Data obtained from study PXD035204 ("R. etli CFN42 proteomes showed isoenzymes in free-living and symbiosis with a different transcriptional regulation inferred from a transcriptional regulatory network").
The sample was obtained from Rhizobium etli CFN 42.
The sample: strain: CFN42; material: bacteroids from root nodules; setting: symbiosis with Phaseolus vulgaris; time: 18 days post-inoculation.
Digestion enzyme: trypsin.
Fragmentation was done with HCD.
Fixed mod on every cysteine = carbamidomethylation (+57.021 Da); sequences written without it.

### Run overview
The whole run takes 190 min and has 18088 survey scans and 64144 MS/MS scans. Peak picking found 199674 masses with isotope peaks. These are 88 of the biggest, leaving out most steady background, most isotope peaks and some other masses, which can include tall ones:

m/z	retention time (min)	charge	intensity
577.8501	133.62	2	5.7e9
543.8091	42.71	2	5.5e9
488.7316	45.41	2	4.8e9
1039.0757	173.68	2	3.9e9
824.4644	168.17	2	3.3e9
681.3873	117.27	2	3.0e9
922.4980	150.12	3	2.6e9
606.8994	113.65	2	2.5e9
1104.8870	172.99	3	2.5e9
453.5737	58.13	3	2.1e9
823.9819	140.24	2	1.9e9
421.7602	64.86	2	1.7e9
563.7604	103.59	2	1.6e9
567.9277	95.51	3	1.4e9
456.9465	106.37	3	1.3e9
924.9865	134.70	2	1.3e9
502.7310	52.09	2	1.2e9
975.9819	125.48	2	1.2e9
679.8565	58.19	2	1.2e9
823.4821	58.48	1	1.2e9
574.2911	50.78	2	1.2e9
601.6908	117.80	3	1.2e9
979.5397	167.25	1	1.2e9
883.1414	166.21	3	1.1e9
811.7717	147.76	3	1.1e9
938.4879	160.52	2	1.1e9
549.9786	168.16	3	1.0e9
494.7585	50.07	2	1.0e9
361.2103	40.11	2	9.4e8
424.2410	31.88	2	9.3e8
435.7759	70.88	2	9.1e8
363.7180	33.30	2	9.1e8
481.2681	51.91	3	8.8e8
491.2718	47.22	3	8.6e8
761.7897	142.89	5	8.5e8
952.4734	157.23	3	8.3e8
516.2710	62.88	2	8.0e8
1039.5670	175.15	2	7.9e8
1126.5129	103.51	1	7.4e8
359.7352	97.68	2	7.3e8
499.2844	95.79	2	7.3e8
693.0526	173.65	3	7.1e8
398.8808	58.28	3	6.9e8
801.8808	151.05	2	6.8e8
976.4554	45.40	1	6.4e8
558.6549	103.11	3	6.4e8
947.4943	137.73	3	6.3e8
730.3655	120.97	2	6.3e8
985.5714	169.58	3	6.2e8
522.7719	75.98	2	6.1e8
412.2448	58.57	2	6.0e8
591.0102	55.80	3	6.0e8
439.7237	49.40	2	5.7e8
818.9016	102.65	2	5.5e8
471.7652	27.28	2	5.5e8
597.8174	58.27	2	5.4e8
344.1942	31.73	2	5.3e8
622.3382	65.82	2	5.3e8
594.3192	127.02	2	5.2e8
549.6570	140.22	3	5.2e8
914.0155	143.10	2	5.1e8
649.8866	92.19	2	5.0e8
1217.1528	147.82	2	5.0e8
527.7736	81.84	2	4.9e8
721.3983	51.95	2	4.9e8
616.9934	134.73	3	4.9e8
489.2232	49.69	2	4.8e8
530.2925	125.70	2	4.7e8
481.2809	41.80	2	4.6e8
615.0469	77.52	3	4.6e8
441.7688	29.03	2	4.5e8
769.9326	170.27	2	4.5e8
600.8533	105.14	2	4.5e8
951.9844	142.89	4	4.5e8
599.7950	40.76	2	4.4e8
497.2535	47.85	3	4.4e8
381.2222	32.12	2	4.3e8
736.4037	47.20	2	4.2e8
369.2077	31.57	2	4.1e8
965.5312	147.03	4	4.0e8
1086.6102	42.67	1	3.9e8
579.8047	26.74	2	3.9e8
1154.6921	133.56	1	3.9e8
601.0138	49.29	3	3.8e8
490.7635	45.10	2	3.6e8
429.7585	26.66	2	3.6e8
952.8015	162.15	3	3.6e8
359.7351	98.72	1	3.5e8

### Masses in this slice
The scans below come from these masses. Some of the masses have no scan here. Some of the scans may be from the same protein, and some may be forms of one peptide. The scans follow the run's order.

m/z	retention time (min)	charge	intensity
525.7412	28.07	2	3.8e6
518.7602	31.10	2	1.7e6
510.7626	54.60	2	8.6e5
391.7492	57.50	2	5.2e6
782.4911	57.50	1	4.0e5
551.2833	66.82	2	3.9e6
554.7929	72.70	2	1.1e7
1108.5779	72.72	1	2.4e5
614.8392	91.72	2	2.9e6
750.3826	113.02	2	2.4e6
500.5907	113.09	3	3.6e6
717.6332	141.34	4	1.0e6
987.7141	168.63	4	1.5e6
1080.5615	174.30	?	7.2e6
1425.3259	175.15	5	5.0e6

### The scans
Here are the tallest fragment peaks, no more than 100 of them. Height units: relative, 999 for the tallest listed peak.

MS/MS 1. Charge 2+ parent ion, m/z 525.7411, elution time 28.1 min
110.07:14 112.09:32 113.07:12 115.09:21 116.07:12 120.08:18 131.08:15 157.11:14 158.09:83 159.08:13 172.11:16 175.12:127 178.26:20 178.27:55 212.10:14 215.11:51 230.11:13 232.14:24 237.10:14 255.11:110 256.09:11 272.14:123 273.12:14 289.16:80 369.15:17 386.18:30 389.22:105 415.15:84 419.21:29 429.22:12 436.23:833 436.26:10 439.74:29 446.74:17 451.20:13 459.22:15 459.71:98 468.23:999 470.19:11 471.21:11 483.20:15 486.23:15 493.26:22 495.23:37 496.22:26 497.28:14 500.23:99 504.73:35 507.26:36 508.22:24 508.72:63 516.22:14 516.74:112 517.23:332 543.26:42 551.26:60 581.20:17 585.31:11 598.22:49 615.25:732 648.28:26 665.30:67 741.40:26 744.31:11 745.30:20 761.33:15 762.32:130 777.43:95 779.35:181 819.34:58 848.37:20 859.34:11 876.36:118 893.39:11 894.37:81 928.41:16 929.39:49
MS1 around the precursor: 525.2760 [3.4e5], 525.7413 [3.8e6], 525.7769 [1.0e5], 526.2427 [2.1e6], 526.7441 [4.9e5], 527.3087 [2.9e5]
Rank 1: DRNNDFGGR [0.99]
Protein: Hypothetical conserved protein (RHE_CH01998, Q2K8Q3)
Fragment matches: R-NH3 immonium (112.09), F immonium (120.08), y(1)-H2O (157.11), y(1)-NH3 (158.09), y(1) (175.12), y(2)-NH3 (215.11), y(2) (232.14), b(2)-NH3 (255.11), b(2) (272.14), y(3) (289.16), b(3)-NH3 (369.15), b(3) (386.18), y(4)-NH3 (419.21), y(4) (436.23), y(8)-H2O++ (459.22), y(8)-NH3++ (459.71), y(8)++ (468.23), b(4)-NH3 (483.20), b(4) (500.23), precursor-H2O++ (516.74), precursor-NH3++ (517.23), y(5) (551.26), b(5)-NH3 (598.22), b(5) (615.25), y(6)-NH3 (648.28), y(6) (665.30), b(6)-H2O (744.31), b(6)-NH3 (745.30), y(7)-H2O (761.33), b(6) (762.32), y(7) (779.35), b(7) (819.34), a(8) (848.37), b(8)-NH3 (859.34), b(8) (876.36)

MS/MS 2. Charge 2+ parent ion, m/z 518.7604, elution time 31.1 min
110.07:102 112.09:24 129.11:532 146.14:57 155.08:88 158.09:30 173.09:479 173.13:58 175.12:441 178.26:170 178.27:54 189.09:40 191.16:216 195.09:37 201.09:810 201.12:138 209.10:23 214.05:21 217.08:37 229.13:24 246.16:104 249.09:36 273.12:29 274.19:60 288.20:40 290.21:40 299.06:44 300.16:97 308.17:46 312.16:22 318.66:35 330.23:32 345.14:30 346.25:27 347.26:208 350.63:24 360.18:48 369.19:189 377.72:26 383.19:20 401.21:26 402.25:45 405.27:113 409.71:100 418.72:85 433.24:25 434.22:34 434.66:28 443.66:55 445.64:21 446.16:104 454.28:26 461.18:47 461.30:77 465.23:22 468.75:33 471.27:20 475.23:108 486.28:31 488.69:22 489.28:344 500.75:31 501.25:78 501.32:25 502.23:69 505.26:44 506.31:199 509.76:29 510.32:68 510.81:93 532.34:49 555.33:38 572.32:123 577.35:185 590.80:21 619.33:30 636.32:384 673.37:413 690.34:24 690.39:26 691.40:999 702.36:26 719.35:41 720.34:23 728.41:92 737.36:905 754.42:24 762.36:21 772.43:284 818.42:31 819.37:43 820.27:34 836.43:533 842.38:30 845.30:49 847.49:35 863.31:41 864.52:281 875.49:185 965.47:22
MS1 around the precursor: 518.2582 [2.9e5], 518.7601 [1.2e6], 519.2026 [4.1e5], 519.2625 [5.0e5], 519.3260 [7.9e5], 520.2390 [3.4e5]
Rank 1: AEVTM[+15.9949]SQVR [0.99]
Protein: Tryptophan--tRNA ligase (trpS, Q2KD81)
Fragment matches: R-NH3 immonium (112.09), y(1)-NH3 (158.09), a(2) (173.09), int(VT-CO) (173.13), y(1) (175.12), b(2) (201.09), int(VT) (201.12), int(TM[+15.9949]) (249.09), y(2) (274.19), b(3) (300.16), y(5)++ (318.66), y(6)-H2O++ (360.18), y(6)++ (369.19), b(4)-H2O (383.19), b(4) (401.21), y(3) (402.25), y(7)-H2O++ (409.71), y(7)++ (418.72), y(4)-H2O (471.27), y(4) (489.28), precursor-H2O++ (509.76), y(5)-CH4SO (572.32), y(5) (636.32), y(6)-CH4SO (673.37), y(6)-H2O (719.35), y(6)-NH3 (720.34), y(6) (737.36), y(7)-CH4SO (772.43), y(7)-H2O (818.42), y(7) (836.43), y(8) (965.47)

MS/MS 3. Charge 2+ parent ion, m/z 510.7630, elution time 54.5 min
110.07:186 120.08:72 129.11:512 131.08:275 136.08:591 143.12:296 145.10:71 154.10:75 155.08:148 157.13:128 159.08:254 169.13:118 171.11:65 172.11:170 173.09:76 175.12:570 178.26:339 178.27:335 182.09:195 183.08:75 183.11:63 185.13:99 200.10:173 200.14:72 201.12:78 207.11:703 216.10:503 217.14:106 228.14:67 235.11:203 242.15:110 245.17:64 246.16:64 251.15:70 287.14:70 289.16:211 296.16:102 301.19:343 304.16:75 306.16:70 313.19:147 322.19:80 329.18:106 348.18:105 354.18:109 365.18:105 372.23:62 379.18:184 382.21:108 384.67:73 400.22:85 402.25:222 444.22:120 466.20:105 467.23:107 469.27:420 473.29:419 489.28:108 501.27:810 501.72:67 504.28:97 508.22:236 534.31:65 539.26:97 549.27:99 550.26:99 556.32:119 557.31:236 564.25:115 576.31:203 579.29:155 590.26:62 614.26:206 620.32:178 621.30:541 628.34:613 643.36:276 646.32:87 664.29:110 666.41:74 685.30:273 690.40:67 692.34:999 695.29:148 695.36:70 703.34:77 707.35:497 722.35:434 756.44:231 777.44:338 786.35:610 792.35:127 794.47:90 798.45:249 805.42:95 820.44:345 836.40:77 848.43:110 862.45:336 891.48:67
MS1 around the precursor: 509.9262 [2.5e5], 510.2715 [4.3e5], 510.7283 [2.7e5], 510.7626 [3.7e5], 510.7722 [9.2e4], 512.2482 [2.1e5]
Compared with scan 2, this peptide measures about 15.99 Da lighter. Shared peaks include scan 2's y(1), y(3) and y(4). Shifted by that mass: scan 2's y(5) to 620.32, y(7) to 820.44.
Rank 1: AEVTMSQVR [0.90]
Protein: Tryptophan--tRNA ligase (trpS, Q2KD81)
Fragment matches: a(2) (173.09), y(1) (175.12), b(2)-H2O (183.08), y(3) (402.25), y(4) (489.28), y(5) (620.32), y(7) (820.44)
Likely co-fragmented peptide: QALSM[+15.9949]AINR [z=2] - b(2) (200.10), y(2) (289.16), b(3) (313.19), b(4) (400.22), y(4) (473.29), y(6) (707.35), y(8) (891.48)

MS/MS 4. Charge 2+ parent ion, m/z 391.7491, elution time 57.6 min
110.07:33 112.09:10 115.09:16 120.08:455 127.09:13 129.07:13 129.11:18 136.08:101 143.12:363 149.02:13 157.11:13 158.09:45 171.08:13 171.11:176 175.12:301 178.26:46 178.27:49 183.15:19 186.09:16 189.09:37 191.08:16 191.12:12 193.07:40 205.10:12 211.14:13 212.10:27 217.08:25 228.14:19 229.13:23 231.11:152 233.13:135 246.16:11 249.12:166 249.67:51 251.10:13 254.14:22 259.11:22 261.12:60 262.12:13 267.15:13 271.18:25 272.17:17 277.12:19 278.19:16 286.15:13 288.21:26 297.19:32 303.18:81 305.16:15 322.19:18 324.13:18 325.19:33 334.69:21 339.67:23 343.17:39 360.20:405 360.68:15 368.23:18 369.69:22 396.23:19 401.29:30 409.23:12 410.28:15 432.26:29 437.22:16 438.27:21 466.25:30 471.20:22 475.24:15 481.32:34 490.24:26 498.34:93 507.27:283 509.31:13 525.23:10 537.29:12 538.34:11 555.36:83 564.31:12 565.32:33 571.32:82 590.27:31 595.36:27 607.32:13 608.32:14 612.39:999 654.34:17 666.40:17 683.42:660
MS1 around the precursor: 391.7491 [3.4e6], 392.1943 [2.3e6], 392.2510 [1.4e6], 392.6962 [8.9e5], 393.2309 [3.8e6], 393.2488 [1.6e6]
Rank 1: VAGGPLLR [0.99]
Protein: Sugar ABC transporter, ATP-binding protein (RHE_PB00136, Q2K259)
Fragment matches: R-NH3 immonium (112.09), int(AG) (129.07), a(2) (143.12), y(1)-H2O (157.11), y(1)-NH3 (158.09), b(2) (171.11), y(1) (175.12), int(PL-CO) (183.15), int(PL) (211.14), int(GGP) (212.10), b(3) (228.14), y(4)++ (249.67), y(2)-NH3 (271.18), y(5)++ (278.19), y(2) (288.21), int(GGPL) (325.19), y(3) (401.29), y(4)-NH3 (481.32), y(4) (498.34), y(5)-NH3 (538.34), y(5) (555.36), y(6)-NH3 (595.36), y(6) (612.39), y(7)-NH3 (666.40), y(7) (683.42)
Likely co-fragmented peptide: EFFGGAR [z=2] - y(2) (246.16), b(2) (277.12), y(3) (303.18), y(4) (360.20), y(5) (507.27), y(6) (654.34)

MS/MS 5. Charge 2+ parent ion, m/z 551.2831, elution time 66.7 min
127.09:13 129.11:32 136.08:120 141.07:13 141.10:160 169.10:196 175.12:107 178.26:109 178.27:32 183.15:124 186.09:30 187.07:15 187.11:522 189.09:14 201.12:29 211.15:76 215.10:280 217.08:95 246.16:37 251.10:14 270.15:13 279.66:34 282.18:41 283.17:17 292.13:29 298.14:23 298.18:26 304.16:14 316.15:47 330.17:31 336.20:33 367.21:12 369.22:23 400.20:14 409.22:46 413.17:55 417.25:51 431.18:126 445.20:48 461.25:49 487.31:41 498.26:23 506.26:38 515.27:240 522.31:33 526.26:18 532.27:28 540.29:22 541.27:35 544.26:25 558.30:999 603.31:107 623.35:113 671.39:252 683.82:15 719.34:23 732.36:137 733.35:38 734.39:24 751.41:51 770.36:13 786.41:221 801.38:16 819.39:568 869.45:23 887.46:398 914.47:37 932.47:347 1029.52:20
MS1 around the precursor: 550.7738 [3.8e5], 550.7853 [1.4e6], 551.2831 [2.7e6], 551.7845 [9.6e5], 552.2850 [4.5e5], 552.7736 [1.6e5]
Rank 1: DVTDLPSQAR [0.99]
Protein: Sugar ABC transporter, ATP-binding protein (RHE_PB00136, Q2K259)
Fragment matches: y(1) (175.12), int(LP-CO) (183.15), a(2) (187.11), int(TD-CO) (189.09), int(VT) (201.12), int(LP) (211.15), b(2) (215.10), int(TD) (217.08), y(2) (246.16), y(5)++ (279.66), b(3)-H2O (298.14), int(LPS) (298.18), b(3) (316.15), int(TDL) (330.17), y(6)++ (336.20), b(4)-H2O (413.17), b(4) (431.18), y(4) (461.25), b(5)-H2O (526.26), y(5)-H2O (540.29), y(5)-NH3 (541.27), b(5) (544.26), y(5) (558.30), y(6) (671.39), y(7) (786.41), y(8)-H2O (869.45), y(8) (887.46)
Likely co-fragmented peptide: APLSEADIER [z=2] - b(2) (169.10), b(3) (282.18), y(2) (304.16), b(4) (369.22), y(3) (417.25), b(5) (498.26), y(4) (532.27), y(5) (603.31), y(6) (732.36), y(7) (819.39), y(8) (932.47), y(9) (1029.52)

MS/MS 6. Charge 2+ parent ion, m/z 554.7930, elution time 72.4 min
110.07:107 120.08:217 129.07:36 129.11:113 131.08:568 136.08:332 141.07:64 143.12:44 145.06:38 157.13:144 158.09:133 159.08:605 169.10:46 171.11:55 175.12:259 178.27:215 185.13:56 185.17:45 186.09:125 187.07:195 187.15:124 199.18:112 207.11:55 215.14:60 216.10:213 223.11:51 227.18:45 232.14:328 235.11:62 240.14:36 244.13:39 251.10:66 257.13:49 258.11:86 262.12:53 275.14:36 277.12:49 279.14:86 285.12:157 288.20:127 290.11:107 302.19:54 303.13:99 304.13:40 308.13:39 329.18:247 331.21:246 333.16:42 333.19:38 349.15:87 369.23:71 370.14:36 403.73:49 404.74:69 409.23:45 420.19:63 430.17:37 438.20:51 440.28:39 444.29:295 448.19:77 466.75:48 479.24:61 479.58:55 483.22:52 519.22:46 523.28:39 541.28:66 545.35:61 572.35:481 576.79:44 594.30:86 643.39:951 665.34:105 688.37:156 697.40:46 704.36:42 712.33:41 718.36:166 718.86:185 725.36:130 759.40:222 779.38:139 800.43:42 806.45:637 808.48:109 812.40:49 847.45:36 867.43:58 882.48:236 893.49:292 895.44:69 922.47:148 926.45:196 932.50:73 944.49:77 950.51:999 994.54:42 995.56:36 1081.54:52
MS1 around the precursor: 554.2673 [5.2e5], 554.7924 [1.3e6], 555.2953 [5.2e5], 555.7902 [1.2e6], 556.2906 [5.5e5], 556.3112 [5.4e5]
Rank 1: SAGSYAQLVGR [0.99]
Protein: Large ribosomal subunit protein uL2 (rplB, Q2K9L3)
Fragment matches: int(AG) (129.07), a(2) (131.08), Y immonium (136.08), b(2)-H2O (141.07), int(GS) (145.06), y(1)-NH3 (158.09), b(2) (159.08), y(1) (175.12), int(YA-CO) (207.11), b(3) (216.10), int(SY-CO) (223.11), y(2) (232.14), int(YA) (235.11), int(SY) (251.10), a(4) (275.14), b(4)-H2O (285.12), int(GSY-H2O) (290.11), b(4) (303.13), int(GSY) (308.13), y(3) (331.21), y(7)++ (403.73), y(4) (444.29), b(5)-H2O (448.19), y(9)-H2O++ (466.75), b(6)-H2O (519.22), y(5) (572.35), y(6) (643.39), y(7) (806.45), y(8) (893.49), y(9)-H2O (932.50), y(9) (950.51)

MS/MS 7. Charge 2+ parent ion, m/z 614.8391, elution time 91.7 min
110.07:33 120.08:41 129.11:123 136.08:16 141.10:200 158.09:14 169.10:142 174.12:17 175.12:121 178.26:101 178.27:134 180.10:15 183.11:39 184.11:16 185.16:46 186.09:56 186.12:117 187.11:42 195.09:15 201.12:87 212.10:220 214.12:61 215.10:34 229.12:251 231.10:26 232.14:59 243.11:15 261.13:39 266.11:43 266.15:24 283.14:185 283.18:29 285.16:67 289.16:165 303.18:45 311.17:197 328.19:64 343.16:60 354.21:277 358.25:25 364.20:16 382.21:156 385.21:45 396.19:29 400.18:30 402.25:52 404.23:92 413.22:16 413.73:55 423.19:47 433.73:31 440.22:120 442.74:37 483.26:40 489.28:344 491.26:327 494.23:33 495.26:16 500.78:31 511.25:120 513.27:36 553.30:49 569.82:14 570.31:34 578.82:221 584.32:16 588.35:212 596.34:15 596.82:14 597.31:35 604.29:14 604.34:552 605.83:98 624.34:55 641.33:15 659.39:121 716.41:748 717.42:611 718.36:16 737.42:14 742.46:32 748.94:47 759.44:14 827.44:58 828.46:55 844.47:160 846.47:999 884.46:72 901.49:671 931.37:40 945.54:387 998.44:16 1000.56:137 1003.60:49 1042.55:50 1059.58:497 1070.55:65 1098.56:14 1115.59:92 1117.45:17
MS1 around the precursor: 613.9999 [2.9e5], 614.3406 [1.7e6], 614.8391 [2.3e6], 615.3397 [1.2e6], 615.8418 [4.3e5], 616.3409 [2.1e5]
Rank 1: LDVGQGAVSIGGR [0.99]
Protein: Hypothetical conserved protein (RHE_CH01924, Q2K8X6)
Fragment matches: y(1)-NH3 (158.09), y(1) (175.12), a(2) (201.12), b(2) (229.12), y(2) (232.14), int(GQG) (243.11), int(VGQ) (285.16), y(3) (289.16), b(3) (328.19), b(4) (385.21), int(DVGQ) (400.18), y(4) (402.25), y(9)-H2O++ (413.73), y(10)-NH3++ (442.74), y(5) (489.28), b(5)-H2O (495.26), y(11)++ (500.78), b(5) (513.27), y(6) (588.35), precursor-H2O++ (605.83), b(7) (641.33), y(7) (659.39), y(8) (716.41), b(9) (827.44), y(9) (844.47), y(10)-NH3 (884.46), y(10) (901.49), y(11) (1000.56), y(12)-NH3 (1098.56), y(12) (1115.59)
Likely co-fragmented peptide: APNVEILSTAGR [z=2] - b(2) (169.10), b(3) (283.14), y(3) (303.18), b(4) (382.21), y(4) (404.23), y(5) (491.26), b(5) (511.25), y(6) (604.34), y(7) (717.42), b(7) (737.42), y(8) (846.47), y(9) (945.54), y(10) (1059.58)

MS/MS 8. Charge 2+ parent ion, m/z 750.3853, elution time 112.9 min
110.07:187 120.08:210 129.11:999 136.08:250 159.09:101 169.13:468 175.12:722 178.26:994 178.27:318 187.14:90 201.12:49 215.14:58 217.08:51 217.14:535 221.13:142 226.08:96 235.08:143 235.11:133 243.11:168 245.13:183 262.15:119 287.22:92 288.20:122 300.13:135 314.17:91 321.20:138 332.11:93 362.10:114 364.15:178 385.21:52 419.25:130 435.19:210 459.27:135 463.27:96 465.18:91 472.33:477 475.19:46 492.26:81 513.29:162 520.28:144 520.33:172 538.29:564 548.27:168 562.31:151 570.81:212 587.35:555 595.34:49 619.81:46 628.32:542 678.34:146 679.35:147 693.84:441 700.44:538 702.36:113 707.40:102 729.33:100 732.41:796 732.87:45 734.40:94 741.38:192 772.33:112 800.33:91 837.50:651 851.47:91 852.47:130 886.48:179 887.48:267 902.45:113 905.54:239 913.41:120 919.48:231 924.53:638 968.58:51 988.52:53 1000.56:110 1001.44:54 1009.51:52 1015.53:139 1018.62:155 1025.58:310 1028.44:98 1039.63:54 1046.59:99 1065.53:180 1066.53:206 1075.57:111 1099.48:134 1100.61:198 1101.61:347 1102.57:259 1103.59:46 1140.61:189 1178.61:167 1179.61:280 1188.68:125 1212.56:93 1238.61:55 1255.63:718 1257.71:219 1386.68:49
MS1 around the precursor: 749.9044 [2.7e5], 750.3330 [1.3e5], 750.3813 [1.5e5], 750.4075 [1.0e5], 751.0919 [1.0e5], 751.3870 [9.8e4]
Rank 1: LMDDTSHIDAILR [0.99]
Protein: Tryptophan--tRNA ligase (trpS, Q2KD81)
Fragment matches: H immonium (110.07), y(1) (175.12), a(2) (217.14), b(2) (245.13), y(2) (288.20), int(DDT) (332.11), int(MDD) (362.10), y(7)++ (419.25), y(4) (472.33), b(4) (475.19), y(9)++ (513.29), y(10)++ (570.81), y(5) (587.35), y(11)++ (628.32), y(12)++ (693.84), y(6) (700.44), precursor-H2O++ (741.38), a(7) (772.33), b(7) (800.33), y(7) (837.50), b(8) (913.41), y(8) (924.53), y(9) (1025.58), b(9) (1028.44), b(10) (1099.48), y(10) (1140.61), b(11) (1212.56), y(11)-NH3 (1238.61), y(11) (1255.63), y(12) (1386.68)

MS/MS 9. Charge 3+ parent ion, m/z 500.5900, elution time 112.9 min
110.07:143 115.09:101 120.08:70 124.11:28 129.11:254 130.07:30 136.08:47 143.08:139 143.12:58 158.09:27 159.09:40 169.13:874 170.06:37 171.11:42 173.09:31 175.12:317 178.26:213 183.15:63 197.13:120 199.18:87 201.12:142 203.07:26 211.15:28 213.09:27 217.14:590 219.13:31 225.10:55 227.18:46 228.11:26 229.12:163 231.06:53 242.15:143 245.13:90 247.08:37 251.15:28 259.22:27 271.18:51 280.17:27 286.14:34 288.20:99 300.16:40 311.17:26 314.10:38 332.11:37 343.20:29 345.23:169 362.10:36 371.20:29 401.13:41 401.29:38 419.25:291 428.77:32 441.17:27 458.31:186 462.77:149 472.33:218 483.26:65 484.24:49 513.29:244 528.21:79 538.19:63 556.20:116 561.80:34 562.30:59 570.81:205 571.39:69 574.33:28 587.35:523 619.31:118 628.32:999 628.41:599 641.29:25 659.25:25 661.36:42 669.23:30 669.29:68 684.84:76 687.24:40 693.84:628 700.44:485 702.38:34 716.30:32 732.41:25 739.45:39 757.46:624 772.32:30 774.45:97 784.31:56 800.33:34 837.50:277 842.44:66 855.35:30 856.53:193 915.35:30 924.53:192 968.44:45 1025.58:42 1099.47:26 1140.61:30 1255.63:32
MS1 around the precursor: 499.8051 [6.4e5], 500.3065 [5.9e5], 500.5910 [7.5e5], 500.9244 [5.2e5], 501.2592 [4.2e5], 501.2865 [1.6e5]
Same neutral mass as scan 8, at another charge and at about the same time. Recurring here: scan 8's y(8), y(9), y(9)++, y(10), y(10)++, y(11), y(11)++ and y(12)++.
Rank 1: LMDDTSHIDAILR [0.99]
Protein: Tryptophan--tRNA ligase (trpS, Q2KD81)
Fragment matches: H immonium (110.07), y(1)-NH3 (158.09), y(1) (175.12), int(IL-CO) (199.18), int(ID-CO) (201.12), int(DD-CO) (203.07), a(2) (217.14), int(SH) (225.10), int(IL) (227.18), int(ID) (229.12), int(DD) (231.06), b(2) (245.13), int(MD) (247.08), int(HI) (251.15), y(2)-NH3 (271.18), y(2) (288.20), int(IDA) (300.16), int(DDT-H2O) (314.10), int(DDT) (332.11), int(MDD) (362.10), y(3) (401.29), y(7)++ (419.25), int(DTSH) (441.17), y(8)++ (462.77), y(4) (472.33), y(9)++ (513.29), y(10)-H2O++ (561.80), y(10)-NH3++ (562.30), y(10)++ (570.81), y(5) (587.35), y(11)-H2O++ (619.31), y(11)++ (628.32), y(12)-H2O++ (684.84), y(12)++ (693.84), y(6) (700.44), b(7) (800.33), y(7) (837.50), y(8) (924.53), y(9) (1025.58), b(10) (1099.47), y(10) (1140.61), y(11) (1255.63)
Likely co-fragmented peptide: AAVEGILGIR [z=2] - b(2) (143.08), b(3) (242.15), y(3) (345.23), b(4) (371.20), y(4) (458.31), y(5) (571.39), y(6) (628.41), y(7) (757.46), y(8) (856.53)

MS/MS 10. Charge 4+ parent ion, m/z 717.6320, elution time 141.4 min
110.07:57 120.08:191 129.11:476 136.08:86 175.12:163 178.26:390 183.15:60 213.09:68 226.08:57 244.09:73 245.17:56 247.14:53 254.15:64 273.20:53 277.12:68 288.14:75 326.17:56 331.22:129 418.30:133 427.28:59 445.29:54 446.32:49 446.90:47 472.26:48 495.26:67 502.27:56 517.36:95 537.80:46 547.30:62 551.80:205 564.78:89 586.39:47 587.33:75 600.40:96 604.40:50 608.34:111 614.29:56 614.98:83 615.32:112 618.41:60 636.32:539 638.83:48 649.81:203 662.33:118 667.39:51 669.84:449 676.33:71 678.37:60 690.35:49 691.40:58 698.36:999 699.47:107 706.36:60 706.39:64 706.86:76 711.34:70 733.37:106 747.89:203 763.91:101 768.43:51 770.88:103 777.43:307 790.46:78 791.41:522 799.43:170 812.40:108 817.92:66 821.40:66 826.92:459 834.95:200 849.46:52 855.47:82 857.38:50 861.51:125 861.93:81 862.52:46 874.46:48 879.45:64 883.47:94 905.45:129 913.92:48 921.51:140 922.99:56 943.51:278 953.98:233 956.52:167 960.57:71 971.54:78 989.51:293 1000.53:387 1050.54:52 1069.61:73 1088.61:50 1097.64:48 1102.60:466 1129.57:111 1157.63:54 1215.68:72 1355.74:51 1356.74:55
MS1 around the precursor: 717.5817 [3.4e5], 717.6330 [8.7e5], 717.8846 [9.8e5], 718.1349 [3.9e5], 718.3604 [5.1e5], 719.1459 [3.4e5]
Rank 1: VVGAHEIAPDLLASVGPLGAAAPGEEDRR [0.90]
Protein: Hypothetical conserved protein (RHE_CH01924, Q2K8X6)
Fragment matches: H immonium (110.07), y(1) (175.12), int(VGP) (254.15), int(PDL) (326.17), y(2) (331.22), y(13)+++ (446.90), b(10)++ (495.26), b(11)++ (551.80), y(11)++ (564.78), b(12)++ (608.34), y(13)++ (669.84), b(14)-H2O++ (678.37), y(14)++ (698.36), b(7) (706.39), y(15)++ (747.89), b(8) (777.43), y(16)++ (791.41), y(17)-H2O++ (817.92), y(17)++ (826.92), y(18)-H2O++ (874.46), y(18)++ (883.47), b(10) (989.51), b(11) (1102.60), b(12) (1215.68), b(14)-H2O (1355.74), b(14)-H2O 13C (1356.74)

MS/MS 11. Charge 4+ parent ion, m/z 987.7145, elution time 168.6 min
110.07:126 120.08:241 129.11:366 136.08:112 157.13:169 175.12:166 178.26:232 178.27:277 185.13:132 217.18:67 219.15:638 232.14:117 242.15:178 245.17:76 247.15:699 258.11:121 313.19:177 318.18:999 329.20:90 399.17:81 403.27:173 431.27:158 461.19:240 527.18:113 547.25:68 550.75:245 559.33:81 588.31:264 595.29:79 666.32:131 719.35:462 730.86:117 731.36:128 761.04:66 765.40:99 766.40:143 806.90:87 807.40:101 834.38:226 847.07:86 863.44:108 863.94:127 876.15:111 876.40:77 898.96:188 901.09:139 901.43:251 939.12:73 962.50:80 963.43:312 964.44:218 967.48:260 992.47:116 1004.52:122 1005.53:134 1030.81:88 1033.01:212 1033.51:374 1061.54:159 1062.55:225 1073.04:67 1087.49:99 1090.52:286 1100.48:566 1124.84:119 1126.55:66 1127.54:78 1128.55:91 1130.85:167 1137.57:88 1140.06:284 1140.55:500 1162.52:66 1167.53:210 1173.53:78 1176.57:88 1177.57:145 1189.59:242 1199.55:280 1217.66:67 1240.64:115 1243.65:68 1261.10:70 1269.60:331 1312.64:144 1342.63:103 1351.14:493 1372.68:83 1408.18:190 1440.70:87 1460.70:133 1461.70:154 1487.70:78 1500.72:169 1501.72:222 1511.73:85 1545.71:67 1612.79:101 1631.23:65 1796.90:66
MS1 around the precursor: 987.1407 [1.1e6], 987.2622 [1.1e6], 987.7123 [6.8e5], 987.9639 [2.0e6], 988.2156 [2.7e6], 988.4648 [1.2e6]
Rank 1: FVALQEGNDCIYCVVDMHALTAQLVHEDMPSQTR [0.99]
Protein: Tryptophan--tRNA ligase (trpS, Q2KD81)
Fragment matches: H immonium (110.07), F immonium (120.08), Y immonium (136.08), int(AL-CO) (157.13), y(1) (175.12), int(AL) (185.13), a(2) (219.15), int(LQ) (242.15), b(2) (247.15), int(QE) (258.11), int(ALQ) (313.19), b(3) (318.18), a(4) (403.27), b(4) (431.27), y(9)++ (550.75), b(5) (559.33), y(5) (588.31), y(6) (719.35), y(14)++ (806.90), y(14)++ 13C (807.40), y(7) (834.38), y(15)++ (863.44), y(15)++ 13C (863.94), y(16)++ (898.96), y(23)+++ (901.09), y(23)+++ 13C (901.43), y(8) (963.43), y(17)++ (967.48), y(18)++ (1033.01), y(18)++ 13C (1033.51), y(28)+++ (1087.49), y(19)++ (1090.52), y(9) (1100.48), y(20)++ (1140.06), y(20)++ 13C (1140.55), y(21)++ (1189.59), y(10) (1199.55), y(22)-NH3++ (1261.10), y(22)++ (1269.60), y(11) (1312.64), y(23)-NH3++ (1342.63), y(23)++ (1351.14), y(12) (1440.70), y(25)++ (1487.70), y(13) (1511.73), y(14) (1612.79), y(16) (1796.90)

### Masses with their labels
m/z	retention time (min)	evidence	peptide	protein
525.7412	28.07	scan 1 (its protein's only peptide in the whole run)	DRNNDFGGR	Hypothetical conserved protein (Q2K8Q3) (rests on one peptide)
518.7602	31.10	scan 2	AEVTM[+15.9949]SQVR	trpS
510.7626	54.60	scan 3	AEVTMSQVR	trpS
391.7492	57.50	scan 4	VAGGPLLR	Sugar ABC transporter, ATP-binding protein (Q2K259)
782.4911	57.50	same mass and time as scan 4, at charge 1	VAGGPLLR	Sugar ABC transporter, ATP-binding protein (Q2K259)
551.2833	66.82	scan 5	DVTDLPSQAR	Sugar ABC transporter, ATP-binding protein (Q2K259)
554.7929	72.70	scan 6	SAGSYAQLVGR	rplB
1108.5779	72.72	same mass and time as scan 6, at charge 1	SAGSYAQLVGR	rplB
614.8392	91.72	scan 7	LDVGQGAVSIGGR	Hypothetical conserved protein (Q2K8X6)
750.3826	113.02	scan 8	LMDDTSHIDAILR	trpS
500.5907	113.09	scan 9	LMDDTSHIDAILR	trpS
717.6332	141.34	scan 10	VVGAHEIAPDLLASVGPLGAAAPGEEDRR	Hypothetical conserved protein (Q2K8X6)
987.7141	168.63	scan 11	FVALQEGNDCIYCVVDMHALTAQLVHEDMPSQTR	trpS
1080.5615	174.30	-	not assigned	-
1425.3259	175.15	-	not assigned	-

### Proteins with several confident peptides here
- Scans 2, 3, 8, 9 and 11: 3 peptides of Tryptophan--tRNA ligase (trpS, Q2KD81). These scans cover residues 30-63, 317-329 and 339-347 of its 354 residues.
- Scans 4 and 5: 2 peptides of Sugar ABC transporter, ATP-binding protein (RHE_PB00136, Q2K259). These scans cover residues 65-74 and 310-317 of its 351 residues.
- Scans 7 and 10: 2 peptides of Hypothetical conserved protein (RHE_CH01924, Q2K8X6). These scans cover residues 132-160 and 175-187 of its 293 residues.